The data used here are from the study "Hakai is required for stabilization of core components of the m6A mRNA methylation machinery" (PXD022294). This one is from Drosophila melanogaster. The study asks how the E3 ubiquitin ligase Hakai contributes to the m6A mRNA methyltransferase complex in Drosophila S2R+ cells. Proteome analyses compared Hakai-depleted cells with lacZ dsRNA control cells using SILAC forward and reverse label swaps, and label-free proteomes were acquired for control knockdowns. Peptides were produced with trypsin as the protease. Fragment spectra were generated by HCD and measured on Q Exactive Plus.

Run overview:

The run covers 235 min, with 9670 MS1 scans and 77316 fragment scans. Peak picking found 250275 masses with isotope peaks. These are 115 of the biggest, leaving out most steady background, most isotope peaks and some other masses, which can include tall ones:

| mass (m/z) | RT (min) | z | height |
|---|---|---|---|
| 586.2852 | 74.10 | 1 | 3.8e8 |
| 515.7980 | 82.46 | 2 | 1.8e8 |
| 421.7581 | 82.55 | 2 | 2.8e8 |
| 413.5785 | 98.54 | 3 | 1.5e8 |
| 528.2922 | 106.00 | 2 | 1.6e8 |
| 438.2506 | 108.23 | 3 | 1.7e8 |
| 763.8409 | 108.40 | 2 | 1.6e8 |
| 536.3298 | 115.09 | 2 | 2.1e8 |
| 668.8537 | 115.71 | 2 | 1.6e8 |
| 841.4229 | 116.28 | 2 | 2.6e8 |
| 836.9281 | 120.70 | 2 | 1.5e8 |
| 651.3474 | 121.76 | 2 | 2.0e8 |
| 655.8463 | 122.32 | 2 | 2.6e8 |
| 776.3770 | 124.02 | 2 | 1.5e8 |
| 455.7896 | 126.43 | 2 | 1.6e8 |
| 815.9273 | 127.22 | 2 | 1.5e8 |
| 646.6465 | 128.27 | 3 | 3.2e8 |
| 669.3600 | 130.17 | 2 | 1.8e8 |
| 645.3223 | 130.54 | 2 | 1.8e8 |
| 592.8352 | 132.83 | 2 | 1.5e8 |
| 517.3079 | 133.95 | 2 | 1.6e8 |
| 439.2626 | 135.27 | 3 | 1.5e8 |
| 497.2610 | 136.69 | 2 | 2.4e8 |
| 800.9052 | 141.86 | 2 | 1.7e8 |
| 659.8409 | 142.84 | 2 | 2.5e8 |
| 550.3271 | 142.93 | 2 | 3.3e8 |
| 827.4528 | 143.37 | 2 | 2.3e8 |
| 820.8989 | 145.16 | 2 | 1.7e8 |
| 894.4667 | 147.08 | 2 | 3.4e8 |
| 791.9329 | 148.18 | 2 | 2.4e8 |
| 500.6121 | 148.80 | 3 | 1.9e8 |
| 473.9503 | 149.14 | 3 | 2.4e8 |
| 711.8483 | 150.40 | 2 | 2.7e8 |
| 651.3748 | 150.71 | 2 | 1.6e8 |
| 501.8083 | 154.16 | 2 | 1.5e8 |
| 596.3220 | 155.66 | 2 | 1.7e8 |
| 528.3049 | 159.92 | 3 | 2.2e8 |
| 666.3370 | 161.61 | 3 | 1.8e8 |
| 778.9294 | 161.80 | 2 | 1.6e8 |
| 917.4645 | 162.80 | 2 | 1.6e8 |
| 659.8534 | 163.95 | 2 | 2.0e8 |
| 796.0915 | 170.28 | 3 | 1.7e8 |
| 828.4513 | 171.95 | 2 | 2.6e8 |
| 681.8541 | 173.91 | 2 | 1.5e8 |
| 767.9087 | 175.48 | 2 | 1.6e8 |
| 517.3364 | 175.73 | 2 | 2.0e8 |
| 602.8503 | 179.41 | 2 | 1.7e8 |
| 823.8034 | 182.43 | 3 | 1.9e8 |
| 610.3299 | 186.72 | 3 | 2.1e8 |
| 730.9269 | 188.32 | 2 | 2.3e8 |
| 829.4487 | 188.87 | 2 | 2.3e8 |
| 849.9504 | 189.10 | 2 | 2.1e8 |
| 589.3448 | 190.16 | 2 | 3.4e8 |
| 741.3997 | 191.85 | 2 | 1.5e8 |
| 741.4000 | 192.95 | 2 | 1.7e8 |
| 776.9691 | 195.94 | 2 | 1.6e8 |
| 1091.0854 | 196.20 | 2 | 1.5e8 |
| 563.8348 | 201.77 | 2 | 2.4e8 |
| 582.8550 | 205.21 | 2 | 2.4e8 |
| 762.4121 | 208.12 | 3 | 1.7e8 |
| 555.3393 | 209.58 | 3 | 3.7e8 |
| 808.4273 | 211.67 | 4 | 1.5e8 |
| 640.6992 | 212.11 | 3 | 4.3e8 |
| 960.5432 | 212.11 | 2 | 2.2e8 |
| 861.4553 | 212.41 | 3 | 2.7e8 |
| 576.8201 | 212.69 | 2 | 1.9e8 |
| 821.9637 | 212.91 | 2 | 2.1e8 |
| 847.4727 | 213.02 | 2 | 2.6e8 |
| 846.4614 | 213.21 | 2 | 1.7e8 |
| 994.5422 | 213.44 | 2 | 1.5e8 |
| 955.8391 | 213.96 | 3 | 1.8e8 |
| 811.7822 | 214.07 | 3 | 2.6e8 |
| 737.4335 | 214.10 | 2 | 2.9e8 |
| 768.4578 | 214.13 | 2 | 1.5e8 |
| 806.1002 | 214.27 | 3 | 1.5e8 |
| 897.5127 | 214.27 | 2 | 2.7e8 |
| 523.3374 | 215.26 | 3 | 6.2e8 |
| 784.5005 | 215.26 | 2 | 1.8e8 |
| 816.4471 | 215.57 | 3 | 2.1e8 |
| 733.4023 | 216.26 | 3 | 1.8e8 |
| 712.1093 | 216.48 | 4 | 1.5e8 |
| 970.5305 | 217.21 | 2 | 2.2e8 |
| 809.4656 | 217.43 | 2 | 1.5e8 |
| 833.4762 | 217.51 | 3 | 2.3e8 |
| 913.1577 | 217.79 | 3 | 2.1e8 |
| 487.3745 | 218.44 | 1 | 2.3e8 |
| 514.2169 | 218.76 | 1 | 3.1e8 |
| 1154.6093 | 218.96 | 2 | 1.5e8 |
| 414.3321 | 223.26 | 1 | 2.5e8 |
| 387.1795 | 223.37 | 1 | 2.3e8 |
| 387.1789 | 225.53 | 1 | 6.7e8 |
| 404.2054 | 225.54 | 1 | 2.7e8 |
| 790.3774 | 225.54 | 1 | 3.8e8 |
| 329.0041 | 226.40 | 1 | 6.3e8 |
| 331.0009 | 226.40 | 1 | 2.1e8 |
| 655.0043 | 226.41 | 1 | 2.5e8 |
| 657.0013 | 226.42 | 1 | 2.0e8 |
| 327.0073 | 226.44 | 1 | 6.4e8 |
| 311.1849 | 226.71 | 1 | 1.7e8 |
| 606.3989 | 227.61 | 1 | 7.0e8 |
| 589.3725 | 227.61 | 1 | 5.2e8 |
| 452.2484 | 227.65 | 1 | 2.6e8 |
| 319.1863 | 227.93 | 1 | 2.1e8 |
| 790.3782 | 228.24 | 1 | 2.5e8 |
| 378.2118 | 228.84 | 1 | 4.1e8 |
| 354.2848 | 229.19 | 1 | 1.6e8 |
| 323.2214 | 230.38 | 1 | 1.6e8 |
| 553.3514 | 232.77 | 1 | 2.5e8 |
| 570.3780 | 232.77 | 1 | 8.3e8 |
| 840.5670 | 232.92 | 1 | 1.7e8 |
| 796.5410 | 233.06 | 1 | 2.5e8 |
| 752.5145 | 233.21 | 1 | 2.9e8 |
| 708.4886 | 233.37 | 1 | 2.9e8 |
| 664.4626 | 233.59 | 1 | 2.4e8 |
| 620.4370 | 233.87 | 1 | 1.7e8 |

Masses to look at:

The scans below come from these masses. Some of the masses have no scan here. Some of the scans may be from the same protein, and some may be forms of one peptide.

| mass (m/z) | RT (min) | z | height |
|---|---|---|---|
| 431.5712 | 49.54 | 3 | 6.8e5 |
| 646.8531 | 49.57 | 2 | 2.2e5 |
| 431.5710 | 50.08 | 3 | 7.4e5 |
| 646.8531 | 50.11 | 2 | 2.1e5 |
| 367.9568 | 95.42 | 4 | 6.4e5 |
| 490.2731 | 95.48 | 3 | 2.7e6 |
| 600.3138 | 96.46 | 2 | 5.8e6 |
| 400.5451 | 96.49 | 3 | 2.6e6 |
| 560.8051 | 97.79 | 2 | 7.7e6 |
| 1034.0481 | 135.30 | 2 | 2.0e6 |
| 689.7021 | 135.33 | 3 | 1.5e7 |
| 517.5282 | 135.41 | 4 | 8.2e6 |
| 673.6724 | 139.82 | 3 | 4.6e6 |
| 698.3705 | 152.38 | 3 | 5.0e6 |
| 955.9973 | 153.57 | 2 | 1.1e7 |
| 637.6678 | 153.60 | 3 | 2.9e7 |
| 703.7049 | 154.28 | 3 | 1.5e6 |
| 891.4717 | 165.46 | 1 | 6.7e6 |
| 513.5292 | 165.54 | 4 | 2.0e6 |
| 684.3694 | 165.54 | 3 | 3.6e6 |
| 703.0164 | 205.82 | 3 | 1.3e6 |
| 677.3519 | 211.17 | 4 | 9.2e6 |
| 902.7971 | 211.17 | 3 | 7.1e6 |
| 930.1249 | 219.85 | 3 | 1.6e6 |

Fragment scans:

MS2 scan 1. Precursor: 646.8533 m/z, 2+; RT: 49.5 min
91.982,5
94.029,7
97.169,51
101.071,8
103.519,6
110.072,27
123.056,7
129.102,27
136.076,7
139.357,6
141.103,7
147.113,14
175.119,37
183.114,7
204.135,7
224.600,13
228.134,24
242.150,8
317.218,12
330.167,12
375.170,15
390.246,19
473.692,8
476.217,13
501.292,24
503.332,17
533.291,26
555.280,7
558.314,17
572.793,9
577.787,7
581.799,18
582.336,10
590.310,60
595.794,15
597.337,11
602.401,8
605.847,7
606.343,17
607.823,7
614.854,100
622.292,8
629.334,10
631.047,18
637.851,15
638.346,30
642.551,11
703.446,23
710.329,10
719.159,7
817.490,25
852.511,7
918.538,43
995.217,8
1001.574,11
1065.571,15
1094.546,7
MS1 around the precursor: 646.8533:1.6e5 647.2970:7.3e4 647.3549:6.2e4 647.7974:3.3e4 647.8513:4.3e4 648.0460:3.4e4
Proposed sequence: LNM(+15.99)TNTVLSKR
Estimated confidence: 0.99
Protein: Bifunctional glutamate/proline--tRNA ligase (GluProRS, P28668)
Fragment annotation:
614.85,prec-CH4SO++
590.31,y10++
918.54,y8
175.12,y1
638.35,prec-NH3++
533.29,y9++
817.49,y7
501.29,y9-CH4SO++
228.13,b2
703.45,y6
390.25,y3
581.80,y10-NH3++
503.33,y4
558.31,y10-CH4SO++
375.17,b3
637.85,prec-H2O++
1065.57,y9
476.22,b4
1001.57,y9-CH4SO
602.40,y5

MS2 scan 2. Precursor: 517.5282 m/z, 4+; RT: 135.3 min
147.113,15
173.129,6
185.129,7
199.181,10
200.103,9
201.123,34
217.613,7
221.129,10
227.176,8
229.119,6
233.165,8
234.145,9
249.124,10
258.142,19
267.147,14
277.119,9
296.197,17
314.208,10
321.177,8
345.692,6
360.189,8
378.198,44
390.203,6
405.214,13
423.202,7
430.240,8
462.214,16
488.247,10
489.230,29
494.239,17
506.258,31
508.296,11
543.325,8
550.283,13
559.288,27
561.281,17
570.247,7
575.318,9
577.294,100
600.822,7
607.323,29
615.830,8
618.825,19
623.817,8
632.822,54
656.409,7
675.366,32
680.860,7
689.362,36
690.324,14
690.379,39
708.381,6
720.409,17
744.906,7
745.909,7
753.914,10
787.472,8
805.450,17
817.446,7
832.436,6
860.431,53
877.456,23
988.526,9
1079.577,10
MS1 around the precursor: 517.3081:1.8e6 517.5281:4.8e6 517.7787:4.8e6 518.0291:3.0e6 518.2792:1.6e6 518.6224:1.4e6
Proposed sequence: RGM(+15.99)TVEGLKEFIIAQGSSK
Estimated confidence: 0.99
Protein: Bifunctional glutamate/proline--tRNA ligase (GluProRS, P28668)
Fragment annotation:
577.29,y6
632.82,b11++
860.43,b8
378.20,y4
690.38,y7
689.36,b12++
201.12,TV internal
506.26,y5
489.23,y5-NH3
559.29,b10++
561.28,b5
462.21,b4
147.11,y1
690.32,b6
405.21,KEF internal
550.28,b10-H2O++
753.91,y14++
488.25,y5-H2O
199.18,II-CO internal
249.12,EF-CO internal
1079.58,y10
200.10,AQ internal
988.53,b9
277.12,EF internal
234.15,y2
360.19,y4-H2O
227.18,II internal
321.18,y3
623.82,b11-H2O++
745.91,b13++
185.13,IA internal
744.91,y14-H2O++
390.20,EFI internal
229.12,VE internal
173.13,TV-CO internal
345.69,y7++
832.44,a8

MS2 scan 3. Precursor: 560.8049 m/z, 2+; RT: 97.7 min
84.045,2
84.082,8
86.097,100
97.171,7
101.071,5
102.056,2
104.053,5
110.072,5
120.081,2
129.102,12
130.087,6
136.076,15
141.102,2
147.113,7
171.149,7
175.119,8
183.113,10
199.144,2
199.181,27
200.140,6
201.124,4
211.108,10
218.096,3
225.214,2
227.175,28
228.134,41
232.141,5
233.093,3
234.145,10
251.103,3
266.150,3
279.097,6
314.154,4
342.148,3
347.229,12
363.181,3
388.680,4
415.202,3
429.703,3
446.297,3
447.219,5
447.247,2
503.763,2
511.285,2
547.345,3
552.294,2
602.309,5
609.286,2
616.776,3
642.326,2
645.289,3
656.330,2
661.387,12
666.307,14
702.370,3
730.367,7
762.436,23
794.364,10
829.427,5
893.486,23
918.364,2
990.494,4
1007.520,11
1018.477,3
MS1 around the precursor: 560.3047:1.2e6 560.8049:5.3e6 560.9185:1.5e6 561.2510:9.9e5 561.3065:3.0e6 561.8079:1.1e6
Proposed sequence: LNMTNTVLSK
Estimated confidence: 0.99
Protein: Bifunctional glutamate/proline--tRNA ligase (GluProRS, P28668)
Fragment annotation:
86.10,immonium L/I
228.13,b2
762.44,y7
661.39,y6
347.23,y3
129.10,y1-H2O
1007.52,y9
211.11,b2-NH3
234.15,y2
183.11,TV-H2O internal
84.08,immonium K-NH3
147.11,y1
200.14,a2
130.09,y1-NH3
104.05,immonium M
201.12,TV internal
990.49,y9-NH3
342.15,b3-NH3
446.30,y4
233.09,MT internal
547.35,y5
447.25,y8++
552.29,prec-NH3++

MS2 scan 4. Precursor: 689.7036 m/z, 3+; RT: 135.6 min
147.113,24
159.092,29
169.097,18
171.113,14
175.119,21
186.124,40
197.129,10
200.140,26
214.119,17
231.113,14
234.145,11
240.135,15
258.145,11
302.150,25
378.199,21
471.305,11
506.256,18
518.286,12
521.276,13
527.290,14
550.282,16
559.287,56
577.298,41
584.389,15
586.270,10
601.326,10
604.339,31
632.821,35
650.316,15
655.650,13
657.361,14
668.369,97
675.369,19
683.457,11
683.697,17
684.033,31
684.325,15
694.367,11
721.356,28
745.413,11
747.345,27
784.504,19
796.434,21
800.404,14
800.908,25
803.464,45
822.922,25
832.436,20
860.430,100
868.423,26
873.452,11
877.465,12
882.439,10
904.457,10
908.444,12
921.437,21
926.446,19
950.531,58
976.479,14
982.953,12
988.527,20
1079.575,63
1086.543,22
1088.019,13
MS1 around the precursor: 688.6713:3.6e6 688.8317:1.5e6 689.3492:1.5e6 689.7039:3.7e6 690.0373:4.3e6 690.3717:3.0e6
The same neutral mass as scan 2, in a different charge state and at about the same time. Recurring here: that scan's b10++, b11++, y1, y2, y4, y5, y6 and y10.
Proposed sequence: RGM(+15.99)TVEGLKEFIIAQGSSK
Estimated confidence: 0.99
Protein: Bifunctional glutamate/proline--tRNA ligase (GluProRS, P28668)
Fragment annotation:
860.43,b8
668.37,prec-CH4SO+++
1079.58,y10
950.53,y9
559.29,b10++
803.46,y8
577.30,y6
632.82,b11++
684.03,prec-NH3+++
604.34,y11++
747.35,b7
147.11,y1
796.43,b8-CH4SO
378.20,y4
832.44,a8
988.53,b9
506.26,y5
683.70,prec-H2O+++
550.28,b10-H2O++
240.14,KE-H2O internal
171.11,GL internal
258.15,KE internal
234.15,y2

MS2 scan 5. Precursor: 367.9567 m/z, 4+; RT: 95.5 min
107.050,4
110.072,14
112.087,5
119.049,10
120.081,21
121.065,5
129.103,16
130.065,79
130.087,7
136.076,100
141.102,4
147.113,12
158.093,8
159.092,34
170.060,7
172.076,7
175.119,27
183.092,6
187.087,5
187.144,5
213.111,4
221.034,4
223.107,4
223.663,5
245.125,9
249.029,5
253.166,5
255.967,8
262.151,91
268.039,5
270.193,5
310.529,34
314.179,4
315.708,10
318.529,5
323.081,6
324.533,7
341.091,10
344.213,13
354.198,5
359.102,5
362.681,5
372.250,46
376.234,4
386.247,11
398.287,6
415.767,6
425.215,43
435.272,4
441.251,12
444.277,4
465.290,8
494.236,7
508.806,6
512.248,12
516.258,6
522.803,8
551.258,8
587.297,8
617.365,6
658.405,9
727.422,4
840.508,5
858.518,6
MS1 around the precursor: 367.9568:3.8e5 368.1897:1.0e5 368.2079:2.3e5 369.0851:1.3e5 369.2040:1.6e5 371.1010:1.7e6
Proposed sequence: LRKPYIWSYSR
Estimated confidence: 0.99
Protein: Bifunctional glutamate/proline--tRNA ligase (GluProRS, P28668)
Fragment annotation:
136.08,immonium Y
262.15,y2
425.22,y3
159.09,immonium W
175.12,y1
512.25,y4
386.25,b6++
245.13,y2-NH3
658.41,b5
522.80,b8++
158.09,y1-NH3
494.24,y4-H2O
398.29,b3
253.17,b2-NH3
270.19,b2
112.09,immonium R-NH3
213.11,y3++

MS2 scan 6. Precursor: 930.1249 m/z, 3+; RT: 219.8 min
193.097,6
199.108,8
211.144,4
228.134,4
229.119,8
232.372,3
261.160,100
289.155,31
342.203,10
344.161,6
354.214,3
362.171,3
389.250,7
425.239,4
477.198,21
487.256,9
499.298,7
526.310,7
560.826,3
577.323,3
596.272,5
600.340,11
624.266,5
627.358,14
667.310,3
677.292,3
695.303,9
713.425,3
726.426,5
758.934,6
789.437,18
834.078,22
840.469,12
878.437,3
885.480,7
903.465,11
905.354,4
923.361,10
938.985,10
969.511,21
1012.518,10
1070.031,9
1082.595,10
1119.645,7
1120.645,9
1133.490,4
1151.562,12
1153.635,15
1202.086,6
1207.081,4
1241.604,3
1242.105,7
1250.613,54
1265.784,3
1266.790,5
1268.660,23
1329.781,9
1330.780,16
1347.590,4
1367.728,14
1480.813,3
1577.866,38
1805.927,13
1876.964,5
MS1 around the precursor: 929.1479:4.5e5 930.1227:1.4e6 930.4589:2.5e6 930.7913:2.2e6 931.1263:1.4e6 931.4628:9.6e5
Proposed sequence: (+26.02)-VYPTYDFAC(+125.05)PIVDAIENVTHTLR
Estimated confidence: 0.75
Protein: Bifunctional glutamate/proline--tRNA ligase (GluProRS, P28668), if the peptide is right
Fragment annotation:
261.16,a2
1250.61,y21++
1577.87,y14
289.16,b2
1268.66,y11
834.08,y21+++
477.20,PTYD internal
969.51,y8
789.44,y14++
1153.64,y10
1367.73,y12
627.36,y5
1805.93,y15
1151.56,y19++
840.47,y7
903.47,y15++
938.99,y16++
1012.52,y17++
1082.60,y9
487.26,b4
695.30,PTYDFA internal
1070.03,y18++
199.11,PT internal
1242.11,y21-H2O++ isotope
526.31,y4
389.25,y3
344.16,YPT-H2O internal
1202.09,y20++
1876.96,y16
624.27,PTYDF internal
726.43,y6
425.24,PIVD internal
211.14,PI internal
577.32,y10++
1241.60,y21-H2O++
362.17,YPT internal
1480.81,y13

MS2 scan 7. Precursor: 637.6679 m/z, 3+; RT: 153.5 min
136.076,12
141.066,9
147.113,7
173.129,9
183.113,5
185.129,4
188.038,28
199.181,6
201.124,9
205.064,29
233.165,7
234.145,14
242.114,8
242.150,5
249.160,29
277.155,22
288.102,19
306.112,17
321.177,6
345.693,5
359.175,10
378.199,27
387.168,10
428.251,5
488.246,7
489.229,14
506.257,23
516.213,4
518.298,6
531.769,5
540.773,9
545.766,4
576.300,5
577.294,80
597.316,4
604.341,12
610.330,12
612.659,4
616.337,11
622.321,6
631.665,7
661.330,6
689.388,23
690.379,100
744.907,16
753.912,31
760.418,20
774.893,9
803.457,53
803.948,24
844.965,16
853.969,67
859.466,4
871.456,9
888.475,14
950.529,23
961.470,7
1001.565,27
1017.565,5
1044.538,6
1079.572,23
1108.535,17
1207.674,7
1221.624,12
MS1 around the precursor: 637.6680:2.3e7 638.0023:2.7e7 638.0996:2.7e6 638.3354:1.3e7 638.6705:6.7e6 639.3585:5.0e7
Against scan 2, the neutral mass is about 156.10 Da lighter. Recurring here: that scan's y3, y4, y5, y6, y7, y7++, y10 and y14++. Moved by the same mass: scan 2's b4 to 306.11 (b3 here).
Proposed sequence: GM(+15.99)TVEGLKEFIIAQGSSK
Estimated confidence: 0.99
Protein: Bifunctional glutamate/proline--tRNA ligase (GluProRS, P28668)
Fragment annotation:
690.38,y7
577.29,y6
853.97,y16++
803.46,y8
753.91,y14++
205.06,b2
378.20,y4
506.26,y5
689.39,y13++
1079.57,y10
950.53,y9
288.10,b3-H2O
306.11,b3
1108.54,b10
844.97,y16-H2O++
744.91,y14-H2O++
489.23,y5-NH3
234.15,y2
604.34,y11++
1221.62,b11
616.34,prec-CH4SO+++
387.17,b4-H2O
173.13,TV-CO internal
141.07,b2-CH4SO
201.12,TV internal
242.11,b3-CH4SO
147.11,y1
488.25,y5-H2O
1207.67,y11
961.47,b9
631.67,prec-H2O+++
518.30,LKEF internal
321.18,y3
1044.54,b10-CH4SO
428.25,EGLK internal
183.11,TV-H2O internal
345.69,y7++
545.77,b10-H2O++
185.13,IA internal
516.21,b5-H2O

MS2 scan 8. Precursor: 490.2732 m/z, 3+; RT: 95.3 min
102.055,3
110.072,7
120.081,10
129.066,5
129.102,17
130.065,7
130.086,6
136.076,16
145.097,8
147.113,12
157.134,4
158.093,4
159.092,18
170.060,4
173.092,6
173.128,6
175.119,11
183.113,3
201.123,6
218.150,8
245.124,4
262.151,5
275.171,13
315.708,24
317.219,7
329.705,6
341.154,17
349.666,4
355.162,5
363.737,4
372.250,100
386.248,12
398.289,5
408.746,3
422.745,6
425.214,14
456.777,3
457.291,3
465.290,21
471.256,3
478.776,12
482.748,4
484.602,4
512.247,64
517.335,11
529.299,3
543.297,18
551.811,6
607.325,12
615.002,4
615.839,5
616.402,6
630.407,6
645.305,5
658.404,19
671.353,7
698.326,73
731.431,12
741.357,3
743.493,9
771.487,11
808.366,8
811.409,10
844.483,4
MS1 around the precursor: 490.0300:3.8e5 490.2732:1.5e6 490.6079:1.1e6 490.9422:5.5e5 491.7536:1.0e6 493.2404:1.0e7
The same neutral mass as scan 5, at another charge and at about the same time. Shared peaks include that scan's b3, b5, b6++, y1, y2, y3 and y4.
Proposed sequence: LRKPYIWSYSR
Estimated confidence: 0.99
Protein: Bifunctional glutamate/proline--tRNA ligase (GluProRS, P28668)
Fragment annotation:
698.33,y5
512.25,y4
658.40,b5
159.09,immonium W
341.15,y5-NH3++
136.08,immonium Y
425.21,y3
386.25,b6++
771.49,b6
175.12,y1
811.41,y6
743.49,a6
329.71,b5++
630.41,a5
398.29,b3
262.15,y2
245.12,y2-NH3
158.09,y1-NH3
484.60,prec-NH3+++
349.67,y5++

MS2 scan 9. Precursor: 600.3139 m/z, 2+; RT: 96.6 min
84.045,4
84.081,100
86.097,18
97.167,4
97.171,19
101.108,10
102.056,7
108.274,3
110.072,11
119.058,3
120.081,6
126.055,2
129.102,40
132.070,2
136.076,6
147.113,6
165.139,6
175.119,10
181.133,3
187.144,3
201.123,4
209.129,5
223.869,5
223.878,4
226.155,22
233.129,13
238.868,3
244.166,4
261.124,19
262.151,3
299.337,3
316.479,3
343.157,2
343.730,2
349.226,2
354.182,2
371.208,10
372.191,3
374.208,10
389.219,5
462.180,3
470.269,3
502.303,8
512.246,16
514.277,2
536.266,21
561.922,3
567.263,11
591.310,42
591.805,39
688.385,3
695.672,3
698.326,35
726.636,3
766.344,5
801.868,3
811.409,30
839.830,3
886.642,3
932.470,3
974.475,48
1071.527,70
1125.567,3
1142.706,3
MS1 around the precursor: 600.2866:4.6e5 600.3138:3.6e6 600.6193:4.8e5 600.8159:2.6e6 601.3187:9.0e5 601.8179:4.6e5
Compared with scan 5, this peptide measures about 269.18 Da lighter. Shared peaks include scan 5's y1, y2 and y4. Moved by the same mass: scan 5's b5 to 389.22 (b3 here).
Proposed sequence: KPYIWSYSR
Estimated confidence: 0.99
Protein: Bifunctional glutamate/proline--tRNA ligase (GluProRS, P28668)
Fragment annotation:
84.08,immonium K-NH3
1071.53,y8
974.48,y7
591.31,prec-H2O++
591.81,prec-NH3++
698.33,y5
811.41,y6
226.16,b2
536.27,y8++
261.12,PY internal
86.10,immonium L/I
512.25,y4
233.13,PY-CO internal
175.12,y1
371.21,b3-H2O
374.21,PYI internal
101.11,a1
502.30,b4
136.08,immonium Y
389.22,b3
209.13,b2-NH3
372.19,b3-NH3
688.39,b5
262.15,y2

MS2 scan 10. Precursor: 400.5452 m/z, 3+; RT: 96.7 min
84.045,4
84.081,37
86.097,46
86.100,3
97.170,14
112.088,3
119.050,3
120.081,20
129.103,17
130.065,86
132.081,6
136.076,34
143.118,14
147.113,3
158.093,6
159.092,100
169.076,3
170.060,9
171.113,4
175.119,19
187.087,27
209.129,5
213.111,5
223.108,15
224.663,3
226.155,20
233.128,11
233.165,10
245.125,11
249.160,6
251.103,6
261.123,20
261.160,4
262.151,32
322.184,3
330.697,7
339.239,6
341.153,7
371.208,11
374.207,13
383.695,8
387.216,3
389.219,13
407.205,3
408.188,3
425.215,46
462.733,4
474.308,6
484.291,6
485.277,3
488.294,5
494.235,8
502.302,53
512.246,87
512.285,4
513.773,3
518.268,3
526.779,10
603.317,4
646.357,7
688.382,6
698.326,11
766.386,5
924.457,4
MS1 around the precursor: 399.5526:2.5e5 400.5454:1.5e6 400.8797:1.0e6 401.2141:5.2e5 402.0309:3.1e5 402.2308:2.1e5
Same neutral mass as scan 9, at another charge and at about the same time. The peaks in common include that scan's b2, b3, b4, b5, y1, y2, y4 and y5.
Proposed sequence: KPYIWSYSR
Estimated confidence: 0.99
Protein: Bifunctional glutamate/proline--tRNA ligase (GluProRS, P28668)
Fragment annotation:
159.09,immonium W
512.25,y4
502.30,b4
86.10,immonium L/I
425.22,y3
84.08,immonium K-NH3
136.08,immonium Y
262.15,y2
261.12,PY internal
226.16,b2
175.12,y1
223.11,SY-CO internal
389.22,b3
374.21,PYI internal
233.13,PY-CO internal
245.13,y2-NH3
698.33,y5
371.21,b3-H2O
494.24,y4-H2O
341.15,y5-NH3++
474.31,a4
158.09,y1-NH3
251.10,SY internal
688.38,b5
484.29,b4-H2O
213.11,y3++
209.13,b2-NH3
485.28,b4-NH3
112.09,immonium R-NH3
408.19,y3-NH3
407.21,y3-H2O

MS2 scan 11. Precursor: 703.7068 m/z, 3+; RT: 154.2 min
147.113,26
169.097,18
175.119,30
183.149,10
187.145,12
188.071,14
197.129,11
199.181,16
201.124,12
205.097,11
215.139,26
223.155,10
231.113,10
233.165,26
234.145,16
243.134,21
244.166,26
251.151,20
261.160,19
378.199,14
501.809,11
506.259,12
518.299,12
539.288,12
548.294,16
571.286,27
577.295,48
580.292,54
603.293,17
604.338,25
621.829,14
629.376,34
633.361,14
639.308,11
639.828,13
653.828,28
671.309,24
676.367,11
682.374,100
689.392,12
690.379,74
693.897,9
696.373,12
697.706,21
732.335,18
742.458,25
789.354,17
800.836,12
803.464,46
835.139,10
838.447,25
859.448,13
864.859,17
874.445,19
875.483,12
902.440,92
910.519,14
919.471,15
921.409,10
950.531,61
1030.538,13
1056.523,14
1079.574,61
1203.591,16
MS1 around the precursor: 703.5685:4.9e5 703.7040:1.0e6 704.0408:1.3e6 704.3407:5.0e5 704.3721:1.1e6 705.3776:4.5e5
Against scan 4, the neutral mass is about 42.01 Da heavier. Recurring here: that scan's y2, y4, y5, y6, y8, y9, y10 and y11++. Shifted by that mass, divided by the ion's charge: scan 4's b7 to 789.35, b8 to 902.44, b9 to 1030.54, b10++ to 580.29, b11++ to 653.83.
Proposed sequence: (+42.01)-RGM(+15.99)TVEGLKEFIIAQGSSK
Estimated confidence: 0.50
Protein: Bifunctional glutamate/proline--tRNA ligase (GluProRS, P28668), if the peptide is right
Fragment annotation:
682.37,prec-CH4SO+++
902.44,b8
690.38,y7
1079.57,y10
950.53,y9
580.29,b10++
577.30,y6
803.46,y8
653.83,b11++
571.29,b10-H2O++
233.17,FI-CO internal
147.11,y1
604.34,y11++
838.45,b8-CH4SO
697.71,prec-H2O+++
874.45,a8
261.16,FI internal
732.34,b6
603.29,b5
789.35,b7
234.15,y2
378.20,y4
1030.54,b9
518.30,LKEF internal
506.26,y5
689.39,y13++
201.12,TV internal

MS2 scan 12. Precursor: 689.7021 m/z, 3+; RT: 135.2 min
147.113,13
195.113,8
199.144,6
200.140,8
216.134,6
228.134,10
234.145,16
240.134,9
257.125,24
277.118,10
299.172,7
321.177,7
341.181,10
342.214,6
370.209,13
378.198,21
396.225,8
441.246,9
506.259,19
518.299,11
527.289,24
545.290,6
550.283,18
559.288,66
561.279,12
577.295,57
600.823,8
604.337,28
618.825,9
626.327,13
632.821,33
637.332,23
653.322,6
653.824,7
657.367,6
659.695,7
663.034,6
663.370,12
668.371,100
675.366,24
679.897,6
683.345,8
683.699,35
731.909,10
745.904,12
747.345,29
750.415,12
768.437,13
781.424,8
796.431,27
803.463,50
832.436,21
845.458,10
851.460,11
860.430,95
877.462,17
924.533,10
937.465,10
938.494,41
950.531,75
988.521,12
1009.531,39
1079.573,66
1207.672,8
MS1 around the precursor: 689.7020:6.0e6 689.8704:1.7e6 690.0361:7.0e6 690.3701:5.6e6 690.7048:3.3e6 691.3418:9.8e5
The same neutral mass as scan 2, in a different charge state and at about the same time. The peaks in common include that scan's b13++, y1, y2, y3, y4, y5, y6 and y10.
Proposed sequence: RGM(+15.99)TVEGLKEFIIAQGSSK
Estimated confidence: 0.99
Protein: Bifunctional glutamate/proline--tRNA ligase (GluProRS, P28668)
Fragment annotation:
668.37,prec-CH4SO+++
860.43,b8
950.53,y9
559.29,b10++
1079.57,y10
577.30,y6
803.46,y8
683.70,prec-H2O+++
632.82,b11++
747.35,b7
604.34,y11++
796.43,b8-CH4SO
832.44,a8
378.20,y4
506.26,y5
550.28,b10-H2O++
234.15,y2
147.11,y1
626.33,b6-CH4SO
988.52,b9
745.90,b13++
561.28,b5
518.30,LKEF internal
845.46,b15++
924.53,b9-CH4SO
277.12,EF internal
683.35,b7-CH4SO
1207.67,y11
781.42,b14++
321.18,y3
216.13,y2-H2O
Probable co-eluting peptide: AANLASTLGFTNAK, 2+, precursor 689.87. Ions: b3 257.13, b4 370.21, b5 441.25, y6 637.33, y7 750.42, y8 851.46, y9 938.49, y10 1009.53

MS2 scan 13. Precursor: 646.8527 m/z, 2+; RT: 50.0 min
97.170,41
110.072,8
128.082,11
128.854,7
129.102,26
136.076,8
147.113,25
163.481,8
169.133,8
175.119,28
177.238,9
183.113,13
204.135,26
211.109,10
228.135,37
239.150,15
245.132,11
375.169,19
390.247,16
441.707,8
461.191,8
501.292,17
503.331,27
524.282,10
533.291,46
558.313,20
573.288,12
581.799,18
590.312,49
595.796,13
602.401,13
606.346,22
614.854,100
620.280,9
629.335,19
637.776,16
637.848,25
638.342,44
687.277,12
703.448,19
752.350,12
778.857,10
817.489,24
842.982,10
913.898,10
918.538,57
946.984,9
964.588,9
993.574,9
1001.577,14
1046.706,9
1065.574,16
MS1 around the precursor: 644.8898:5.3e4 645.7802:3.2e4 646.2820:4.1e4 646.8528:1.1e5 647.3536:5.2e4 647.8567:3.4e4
Same precursor as scan 1. Shared peaks include scan 1's y4, y5, y6, y7, y8, y9, y9++ and y10++.
Proposed sequence: LNM(+15.99)TNTVLSKR
Estimated confidence: 0.99
Protein: Bifunctional glutamate/proline--tRNA ligase (GluProRS, P28668)
Fragment annotation:
614.85,prec-CH4SO++
918.54,y8
590.31,y10++
533.29,y9++
638.34,prec-NH3++
228.14,b2
175.12,y1
503.33,y4
637.85,prec-H2O++
817.49,y7
558.31,y10-CH4SO++
375.17,b3
703.45,y6
581.80,y10-NH3++
501.29,y9-CH4SO++
390.25,y3
1065.57,y9
1001.58,y9-CH4SO
602.40,y5
524.28,y9-H2O++
211.11,b2-NH3

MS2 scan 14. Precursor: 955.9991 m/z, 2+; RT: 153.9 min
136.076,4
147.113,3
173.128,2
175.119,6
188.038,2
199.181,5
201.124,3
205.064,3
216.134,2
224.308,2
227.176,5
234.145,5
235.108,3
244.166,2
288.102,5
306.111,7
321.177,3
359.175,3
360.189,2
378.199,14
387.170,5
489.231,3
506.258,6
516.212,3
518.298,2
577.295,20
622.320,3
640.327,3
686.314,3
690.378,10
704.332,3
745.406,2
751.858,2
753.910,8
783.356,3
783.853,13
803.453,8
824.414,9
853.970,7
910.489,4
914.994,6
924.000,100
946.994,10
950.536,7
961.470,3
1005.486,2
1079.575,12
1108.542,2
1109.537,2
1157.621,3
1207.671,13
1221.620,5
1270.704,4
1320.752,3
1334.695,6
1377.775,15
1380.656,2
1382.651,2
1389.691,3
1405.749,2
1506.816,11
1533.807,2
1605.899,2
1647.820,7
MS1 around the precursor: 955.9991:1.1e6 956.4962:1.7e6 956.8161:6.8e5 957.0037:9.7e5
Same neutral mass as scan 7, in a different charge state and at about the same time. Shared peaks include scan 7's y5, y6, y7, y9, y10, y11, y14++ and y16++.
Proposed sequence: GM(+15.99)TVEGLKEFIIAQGSSK
Estimated confidence: 0.99
Protein: Bifunctional glutamate/proline--tRNA ligase (GluProRS, P28668)
Fragment annotation:
924.00,prec-CH4SO++
577.30,y6
1377.78,y13
378.20,y4
1207.67,y11
1079.58,y10
1506.82,y14
690.38,y7
946.99,prec-H2O++
753.91,y14++
306.11,b3
853.97,y16++
950.54,y9
1334.70,b12
506.26,y5
227.18,II internal
1221.62,b11
199.18,II-CO internal
387.17,b4-H2O
288.10,b3-H2O
234.15,y2
1270.70,b12-CH4SO
1320.75,y12
704.33,b7
321.18,y3
1157.62,b11-CH4SO
201.12,TV internal
205.06,b2
147.11,y1
516.21,b5-H2O
961.47,b9
686.31,b7-H2O
640.33,b7-CH4SO
489.23,y5-NH3
216.13,y2-H2O
1405.75,b13
360.19,y4-H2O
745.41,y14-NH3++
173.13,TV-CO internal
518.30,LKEF internal
1109.54,b10 isotope
1605.90,y15
1108.54,b10
1533.81,b14

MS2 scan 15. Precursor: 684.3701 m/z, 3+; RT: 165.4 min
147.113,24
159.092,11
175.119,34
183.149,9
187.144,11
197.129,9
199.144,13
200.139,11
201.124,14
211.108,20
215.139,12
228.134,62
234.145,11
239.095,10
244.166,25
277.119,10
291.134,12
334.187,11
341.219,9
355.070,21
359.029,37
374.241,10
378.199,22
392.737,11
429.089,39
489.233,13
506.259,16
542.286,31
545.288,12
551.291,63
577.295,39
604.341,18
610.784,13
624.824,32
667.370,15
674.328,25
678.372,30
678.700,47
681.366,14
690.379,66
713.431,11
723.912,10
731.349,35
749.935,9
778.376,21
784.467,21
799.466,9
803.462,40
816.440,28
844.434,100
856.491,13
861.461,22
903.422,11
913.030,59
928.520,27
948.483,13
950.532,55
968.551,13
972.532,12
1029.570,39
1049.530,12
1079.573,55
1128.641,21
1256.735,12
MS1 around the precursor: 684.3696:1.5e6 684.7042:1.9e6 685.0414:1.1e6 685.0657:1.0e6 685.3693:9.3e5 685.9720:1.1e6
Against scan 2, this peptide measures about 16.00 Da lighter. The peaks in common include that scan's y1, y2, y4, y5, y6, y7 and y10. Moved by the same mass, divided by the ion's charge: that scan's b5 to 545.29, b6 to 674.33, b8 to 844.43, b9 to 972.53, b10++ to 551.29.
Proposed sequence: RGMTVEGLKEFIIAQGSSK
Estimated confidence: 0.99
Protein: Bifunctional glutamate/proline--tRNA ligase (GluProRS, P28668)
Fragment annotation:
844.43,b8
690.38,y7
551.29,b10++
1079.57,y10
950.53,y9
678.70,prec-NH3+++
803.46,y8
577.30,y6
731.35,b7
624.82,b11++
542.29,b10-H2O++
678.37,prec-H2O+++
816.44,a8
674.33,b6
147.11,y1
378.20,y4
604.34,y11++
506.26,y5
201.12,TV internal
681.37,b12++
489.23,y5-NH3
972.53,b9
545.29,b5
234.15,y2
374.24,FII internal
277.12,EF internal

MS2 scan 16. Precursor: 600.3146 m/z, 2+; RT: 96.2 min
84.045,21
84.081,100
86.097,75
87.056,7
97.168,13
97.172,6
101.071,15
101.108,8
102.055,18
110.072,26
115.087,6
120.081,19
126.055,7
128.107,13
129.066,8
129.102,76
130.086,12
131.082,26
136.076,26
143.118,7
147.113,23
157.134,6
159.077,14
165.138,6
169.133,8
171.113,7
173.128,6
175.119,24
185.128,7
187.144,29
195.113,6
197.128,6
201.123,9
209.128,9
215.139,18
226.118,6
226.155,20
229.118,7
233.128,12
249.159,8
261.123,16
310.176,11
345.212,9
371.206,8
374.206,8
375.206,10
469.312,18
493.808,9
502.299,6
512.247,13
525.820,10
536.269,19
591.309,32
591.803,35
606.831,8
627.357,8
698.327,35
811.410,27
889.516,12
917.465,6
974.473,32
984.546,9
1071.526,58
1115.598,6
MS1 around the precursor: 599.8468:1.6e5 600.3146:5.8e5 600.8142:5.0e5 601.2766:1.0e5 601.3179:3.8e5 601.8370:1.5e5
The same neutral mass as scan 10, in a different charge state. Shared peaks include that scan's b2, b4, y1, y4 and y5.
Proposed sequence: KPYIWSYSR
Estimated confidence: 0.99
Protein: Bifunctional glutamate/proline--tRNA ligase (GluProRS, P28668)
Fragment annotation:
84.08,immonium K-NH3
86.10,immonium L/I
1071.53,y8
591.80,prec-NH3++
698.33,y5
974.47,y7
591.31,prec-H2O++
811.41,y6
136.08,immonium Y
175.12,y1
226.16,b2
536.27,y8++
512.25,y4
209.13,b2-NH3
101.11,a1
371.21,b3-H2O
374.21,PYI internal
502.30,b4

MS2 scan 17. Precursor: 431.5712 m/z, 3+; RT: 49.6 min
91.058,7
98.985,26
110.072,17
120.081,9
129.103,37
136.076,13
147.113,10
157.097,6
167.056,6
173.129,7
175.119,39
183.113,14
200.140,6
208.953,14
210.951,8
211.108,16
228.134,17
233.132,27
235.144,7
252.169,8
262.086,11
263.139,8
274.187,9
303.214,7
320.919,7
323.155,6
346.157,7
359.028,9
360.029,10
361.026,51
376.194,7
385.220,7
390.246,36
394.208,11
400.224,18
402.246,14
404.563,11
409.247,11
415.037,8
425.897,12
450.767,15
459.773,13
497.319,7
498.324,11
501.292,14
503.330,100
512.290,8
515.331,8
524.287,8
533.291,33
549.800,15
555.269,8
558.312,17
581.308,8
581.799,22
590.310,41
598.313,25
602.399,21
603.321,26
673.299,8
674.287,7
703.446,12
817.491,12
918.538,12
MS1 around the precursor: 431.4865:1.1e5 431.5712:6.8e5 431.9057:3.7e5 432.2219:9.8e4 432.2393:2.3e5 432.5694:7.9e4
The same neutral mass as scan 1, in a different charge state and at about the same time. The peaks in common include scan 1's y3, y4, y5, y6, y7, y8, y9++ and y10++.
Proposed sequence: LNM(+15.99)TNTVLSKR
Estimated confidence: 0.99
Protein: Bifunctional glutamate/proline--tRNA ligase (GluProRS, P28668)
Fragment annotation:
503.33,y4
590.31,y10++
175.12,y1
390.25,y3
533.29,y9++
581.80,y10-NH3++
602.40,y5
228.13,b2
558.31,y10-CH4SO++
211.11,b2-NH3
450.77,y8-H2O++
501.29,y9-CH4SO++
459.77,y8++
703.45,y6
918.54,y8
425.90,prec-NH3+++
817.49,y7
409.25,y7++
262.09,NM(+15.99) internal
581.31,y10-H2O++
524.29,y9-H2O++
673.30,b6-H2O
252.17,y4++
303.21,y2
674.29,b6-NH3
200.14,a2

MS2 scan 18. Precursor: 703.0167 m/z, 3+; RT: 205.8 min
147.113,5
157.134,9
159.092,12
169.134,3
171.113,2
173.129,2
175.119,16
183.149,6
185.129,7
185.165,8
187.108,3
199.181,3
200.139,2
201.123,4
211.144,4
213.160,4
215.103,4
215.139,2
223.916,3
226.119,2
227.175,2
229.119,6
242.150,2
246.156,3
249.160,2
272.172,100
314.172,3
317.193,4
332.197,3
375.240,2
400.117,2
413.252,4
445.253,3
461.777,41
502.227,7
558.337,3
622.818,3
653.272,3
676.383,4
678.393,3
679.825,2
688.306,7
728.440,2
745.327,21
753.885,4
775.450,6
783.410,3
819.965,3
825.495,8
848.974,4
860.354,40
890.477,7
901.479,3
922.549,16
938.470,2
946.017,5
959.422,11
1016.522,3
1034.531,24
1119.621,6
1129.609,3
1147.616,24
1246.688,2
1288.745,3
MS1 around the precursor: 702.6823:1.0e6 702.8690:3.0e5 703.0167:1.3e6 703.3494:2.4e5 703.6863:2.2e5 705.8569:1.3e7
Proposed sequence: KLTWFVDSGLVDGWDDPR picked at isotope +1
Estimated confidence: 0.99
Protein: Bifunctional glutamate/proline--tRNA ligase (GluProRS, P28668)
Fragment annotation:
272.17,y2
860.35,y7
1147.62,b10
1034.53,b9
745.33,y6
175.12,y1
159.09,immonium W
959.42,y8
185.17,LV-CO internal
688.31,y5
502.23,y4
890.48,b7
775.45,b6
1119.62,a10
676.38,b5
213.16,LV internal
215.10,VD internal
187.11,VD-CO internal
1129.61,b10-H2O
1016.52,b9-H2O
171.11,GL internal
1246.69,b11
215.14,LT internal

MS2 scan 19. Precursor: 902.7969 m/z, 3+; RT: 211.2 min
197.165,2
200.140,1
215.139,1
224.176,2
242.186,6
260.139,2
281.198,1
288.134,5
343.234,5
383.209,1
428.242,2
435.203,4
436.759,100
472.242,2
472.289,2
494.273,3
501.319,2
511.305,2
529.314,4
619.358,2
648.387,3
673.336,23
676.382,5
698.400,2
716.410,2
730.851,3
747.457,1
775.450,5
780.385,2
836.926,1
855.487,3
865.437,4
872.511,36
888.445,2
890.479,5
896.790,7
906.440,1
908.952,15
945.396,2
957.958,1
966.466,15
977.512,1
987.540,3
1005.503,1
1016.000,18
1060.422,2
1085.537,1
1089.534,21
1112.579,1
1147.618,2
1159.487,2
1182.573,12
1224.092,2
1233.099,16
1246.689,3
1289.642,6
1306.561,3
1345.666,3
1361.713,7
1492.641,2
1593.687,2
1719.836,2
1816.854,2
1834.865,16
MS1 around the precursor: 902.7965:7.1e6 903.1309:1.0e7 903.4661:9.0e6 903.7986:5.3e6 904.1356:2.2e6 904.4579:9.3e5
Proposed sequence: KLTWFVDSGLVDGWDDPRFPTVR
Estimated confidence: 0.99
Protein: Bifunctional glutamate/proline--tRNA ligase (GluProRS, P28668)
Fragment annotation:
436.76,y7++
872.51,y7
673.34,y11++
1089.53,y19++
1016.00,y18++
1233.10,y21++
1834.87,b16
908.95,y16++
966.47,b17++
1182.57,y20++
896.79,prec-H2O+++
1361.71,b12
242.19,b2
1289.64,y22++
890.48,b7
343.23,b3
288.13,TW internal
775.45,b6
676.38,b5
529.31,b4
865.44,y15++
435.20,TWF internal
1345.67,y11
1246.69,b11
494.27,y8++
730.85,y12++
855.49,y7-NH3
648.39,a5
987.54,y8
501.32,a4
472.29,y4
260.14,TW-CO internal
1147.62,b10
780.39,y13++
1816.85,b16-H2O
1719.84,b15
1224.09,y21-H2O++
619.36,y5
224.18,b2-H2O
428.24,y7-NH3++
511.31,b4-H2O
698.40,PRFPTV internal
977.51,b8
1085.54,y9-NH3
747.46,a6
215.14,LT internal
836.93,y14++
957.96,b17-NH3++

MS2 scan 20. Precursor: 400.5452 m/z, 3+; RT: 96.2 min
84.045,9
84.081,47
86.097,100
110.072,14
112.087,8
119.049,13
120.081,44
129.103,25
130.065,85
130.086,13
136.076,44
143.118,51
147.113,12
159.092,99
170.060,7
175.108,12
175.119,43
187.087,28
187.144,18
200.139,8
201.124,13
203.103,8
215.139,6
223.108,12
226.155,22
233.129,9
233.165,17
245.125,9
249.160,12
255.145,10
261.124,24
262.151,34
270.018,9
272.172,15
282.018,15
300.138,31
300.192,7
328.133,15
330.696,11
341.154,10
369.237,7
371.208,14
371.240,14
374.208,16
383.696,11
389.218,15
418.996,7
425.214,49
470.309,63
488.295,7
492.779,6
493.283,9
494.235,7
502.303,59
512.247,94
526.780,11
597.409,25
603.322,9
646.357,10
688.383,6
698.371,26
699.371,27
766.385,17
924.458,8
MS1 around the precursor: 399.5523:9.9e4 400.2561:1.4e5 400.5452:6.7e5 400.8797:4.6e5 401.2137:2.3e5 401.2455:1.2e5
Same precursor as scan 10 and at about the same time. Shared peaks include that scan's b2, b3, b4, b5, y1, y2, y3 and y4.
Proposed sequence: KPYIWSYSR
Estimated confidence: 0.99
Protein: Bifunctional glutamate/proline--tRNA ligase (GluProRS, P28668)
Fragment annotation:
86.10,immonium L/I
159.09,immonium W
512.25,y4
502.30,b4
425.21,y3
84.08,immonium K-NH3
136.08,immonium Y
175.12,y1
262.15,y2
261.12,PY internal
226.16,b2
374.21,PYI internal
389.22,b3
371.21,b3-H2O
341.15,y5-NH3++
233.13,PY-CO internal
245.13,y2-NH3
112.09,immonium R-NH3
494.24,y4-H2O
688.38,b5

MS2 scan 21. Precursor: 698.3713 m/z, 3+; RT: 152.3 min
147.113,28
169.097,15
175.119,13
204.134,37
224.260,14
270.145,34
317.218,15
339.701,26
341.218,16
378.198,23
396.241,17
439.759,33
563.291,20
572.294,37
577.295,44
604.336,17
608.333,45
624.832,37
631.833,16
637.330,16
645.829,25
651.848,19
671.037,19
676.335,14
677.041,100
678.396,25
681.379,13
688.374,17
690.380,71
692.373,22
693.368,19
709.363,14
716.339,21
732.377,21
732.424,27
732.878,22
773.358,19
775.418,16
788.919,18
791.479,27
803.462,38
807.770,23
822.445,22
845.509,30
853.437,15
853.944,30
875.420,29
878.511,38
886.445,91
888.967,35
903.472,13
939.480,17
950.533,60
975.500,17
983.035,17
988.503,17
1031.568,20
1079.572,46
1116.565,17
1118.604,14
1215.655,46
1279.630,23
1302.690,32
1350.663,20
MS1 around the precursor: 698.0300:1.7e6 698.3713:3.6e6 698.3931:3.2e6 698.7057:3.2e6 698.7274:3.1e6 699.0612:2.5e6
Proposed sequence: (+42.01)-RGMTVEGLKEFIIAQGSSK
Estimated confidence: 0.25
Protein: Bifunctional glutamate/proline--tRNA ligase (GluProRS, P28668), if the peptide is right
Fragment annotation:
886.45,b8
690.38,y7
950.53,y9
1079.57,y10
577.30,y6
803.46,y8
572.29,b10++
147.11,y1
645.83,b11++
378.20,y4
692.37,prec-H2O+++
716.34,b6
563.29,b10-H2O++
693.37,b12-H2O++
773.36,b7
939.48,y18-NH3++
604.34,y11++

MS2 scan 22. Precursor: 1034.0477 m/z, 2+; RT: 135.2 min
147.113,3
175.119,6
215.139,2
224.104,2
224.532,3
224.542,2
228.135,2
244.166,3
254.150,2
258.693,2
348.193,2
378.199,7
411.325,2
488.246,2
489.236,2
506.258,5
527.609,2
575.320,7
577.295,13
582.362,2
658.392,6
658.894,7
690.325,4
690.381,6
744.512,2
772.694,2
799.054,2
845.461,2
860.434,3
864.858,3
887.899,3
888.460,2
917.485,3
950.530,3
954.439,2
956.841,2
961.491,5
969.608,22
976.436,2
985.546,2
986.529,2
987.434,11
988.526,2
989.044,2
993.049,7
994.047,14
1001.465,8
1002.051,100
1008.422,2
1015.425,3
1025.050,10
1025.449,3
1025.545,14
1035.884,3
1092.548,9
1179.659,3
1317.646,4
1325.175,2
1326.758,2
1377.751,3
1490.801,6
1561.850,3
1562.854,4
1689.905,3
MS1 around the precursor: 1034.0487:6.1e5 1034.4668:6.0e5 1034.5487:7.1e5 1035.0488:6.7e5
The same neutral mass as scan 2, in a different charge state and at about the same time. Shared peaks include that scan's b6, b8, b9, y1, y4, y5, y6 and y7.
Proposed sequence: RGM(+15.99)TVEGLKEFIIAQGSSK
Estimated confidence: 0.99
Protein: Bifunctional glutamate/proline--tRNA ligase (GluProRS, P28668)
Fragment annotation:
1002.05,prec-CH4SO++
1025.55,prec-NH3++
577.30,y6
1025.05,prec-H2O++
378.20,y4
1490.80,b13
690.38,y7
506.26,y5
1562.85,b14 isotope
690.33,b6
1561.85,b14
1689.91,b15
860.43,b8
917.49,b17++
950.53,y9
147.11,y1
988.53,b9
845.46,b15++
489.24,y5-NH3
488.25,y5-H2O

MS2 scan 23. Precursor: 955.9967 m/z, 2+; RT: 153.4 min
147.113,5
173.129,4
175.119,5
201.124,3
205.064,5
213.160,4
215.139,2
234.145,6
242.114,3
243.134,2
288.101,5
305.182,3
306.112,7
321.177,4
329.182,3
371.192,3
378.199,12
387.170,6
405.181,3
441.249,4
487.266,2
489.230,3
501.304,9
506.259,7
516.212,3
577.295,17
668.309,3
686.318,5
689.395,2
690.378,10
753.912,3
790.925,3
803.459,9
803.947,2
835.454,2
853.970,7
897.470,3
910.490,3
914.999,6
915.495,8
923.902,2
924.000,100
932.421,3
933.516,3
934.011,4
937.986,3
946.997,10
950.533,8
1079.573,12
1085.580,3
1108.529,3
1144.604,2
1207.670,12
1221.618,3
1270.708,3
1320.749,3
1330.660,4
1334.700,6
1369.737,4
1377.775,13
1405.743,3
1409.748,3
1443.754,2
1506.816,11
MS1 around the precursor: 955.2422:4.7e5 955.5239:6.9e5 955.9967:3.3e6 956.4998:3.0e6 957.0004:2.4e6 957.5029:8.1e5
Same neutral mass as scan 7, at another charge and at about the same time. Shared peaks include scan 7's y7, y8, y9, y10, y11, y13++, y14++ and y16++.
Proposed sequence: GM(+15.99)TVEGLKEFIIAQGSSK
Estimated confidence: 0.99
Protein: Bifunctional glutamate/proline--tRNA ligase (GluProRS, P28668)
Fragment annotation:
924.00,prec-CH4SO++
577.30,y6
1377.78,y13
1207.67,y11
1079.57,y10
378.20,y4
1506.82,y14
690.38,y7
947.00,prec-H2O++
803.46,y8
950.53,y9
853.97,y16++
506.26,y5
306.11,b3
234.15,y2
1334.70,b12
387.17,b4-H2O
205.06,b2
147.11,y1
288.10,b3-H2O
686.32,b7-H2O
173.13,TV-CO internal
321.18,y3
242.11,b3-CH4SO
1320.75,y12
516.21,b5-H2O
1221.62,b11
753.91,y14++
489.23,y5-NH3
897.47,b9-CH4SO
405.18,b4
1108.53,b10
1270.71,b12-CH4SO
201.12,TV internal
1405.74,b13
689.40,y13++

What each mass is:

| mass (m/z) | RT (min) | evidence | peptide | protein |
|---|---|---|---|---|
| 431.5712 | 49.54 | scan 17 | LNM(+15.99)TNTVLSKR | GluProRS |
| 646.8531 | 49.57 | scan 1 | LNM(+15.99)TNTVLSKR | GluProRS |
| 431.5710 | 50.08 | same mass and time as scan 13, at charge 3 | LNM(+15.99)TNTVLSKR | GluProRS |
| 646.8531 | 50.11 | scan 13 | LNM(+15.99)TNTVLSKR | GluProRS |
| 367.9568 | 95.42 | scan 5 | LRKPYIWSYSR | GluProRS |
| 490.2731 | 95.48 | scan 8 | LRKPYIWSYSR | GluProRS |
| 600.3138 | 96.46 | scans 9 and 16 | KPYIWSYSR | GluProRS |
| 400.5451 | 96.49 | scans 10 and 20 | KPYIWSYSR | GluProRS |
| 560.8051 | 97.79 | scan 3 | LNMTNTVLSK | GluProRS |
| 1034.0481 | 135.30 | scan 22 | RGM(+15.99)TVEGLKEFIIAQGSSK | GluProRS |
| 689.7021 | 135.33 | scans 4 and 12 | RGM(+15.99)TVEGLKEFIIAQGSSK | GluProRS |
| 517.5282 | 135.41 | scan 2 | RGM(+15.99)TVEGLKEFIIAQGSSK | GluProRS |
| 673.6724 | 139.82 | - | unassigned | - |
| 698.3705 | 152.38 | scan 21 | (+42.01)-RGMTVEGLKEFIIAQGSSK (only a guess) | GluProRS, if the peptide is right |
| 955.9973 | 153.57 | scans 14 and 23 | GM(+15.99)TVEGLKEFIIAQGSSK | GluProRS |
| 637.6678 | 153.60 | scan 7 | GM(+15.99)TVEGLKEFIIAQGSSK | GluProRS |
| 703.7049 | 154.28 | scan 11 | (+42.01)-RGM(+15.99)TVEGLKEFIIAQGSSK (uncertain) | GluProRS, if the peptide is right |
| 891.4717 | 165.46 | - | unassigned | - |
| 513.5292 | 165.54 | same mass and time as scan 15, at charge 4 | RGMTVEGLKEFIIAQGSSK | GluProRS |
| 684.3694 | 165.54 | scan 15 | RGMTVEGLKEFIIAQGSSK | GluProRS |
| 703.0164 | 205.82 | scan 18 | KLTWFVDSGLVDGWDDPR picked at isotope +1 | GluProRS |
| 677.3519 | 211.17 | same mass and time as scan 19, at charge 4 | KLTWFVDSGLVDGWDDPRFPTVR | GluProRS |
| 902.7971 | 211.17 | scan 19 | KLTWFVDSGLVDGWDDPRFPTVR | GluProRS |
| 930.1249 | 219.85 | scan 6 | (+26.02)-VYPTYDFAC(+125.05)PIVDAIENVTHTLR (uncertain) | GluProRS, if the peptide is right |

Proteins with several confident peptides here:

- Scans 1, 2, 3, 4, 5, 7, 8, 9, 10, 12, 13, 14, 15, 16, 17, 18, 19, 20, 22 and 23: 8 peptides of Bifunctional glutamate/proline--tRNA ligase (GluProRS, P28668). These scans cover residues 421-465 and 470-488 of its 1714 residues. Scans 6, 11 and 21 may belong here too.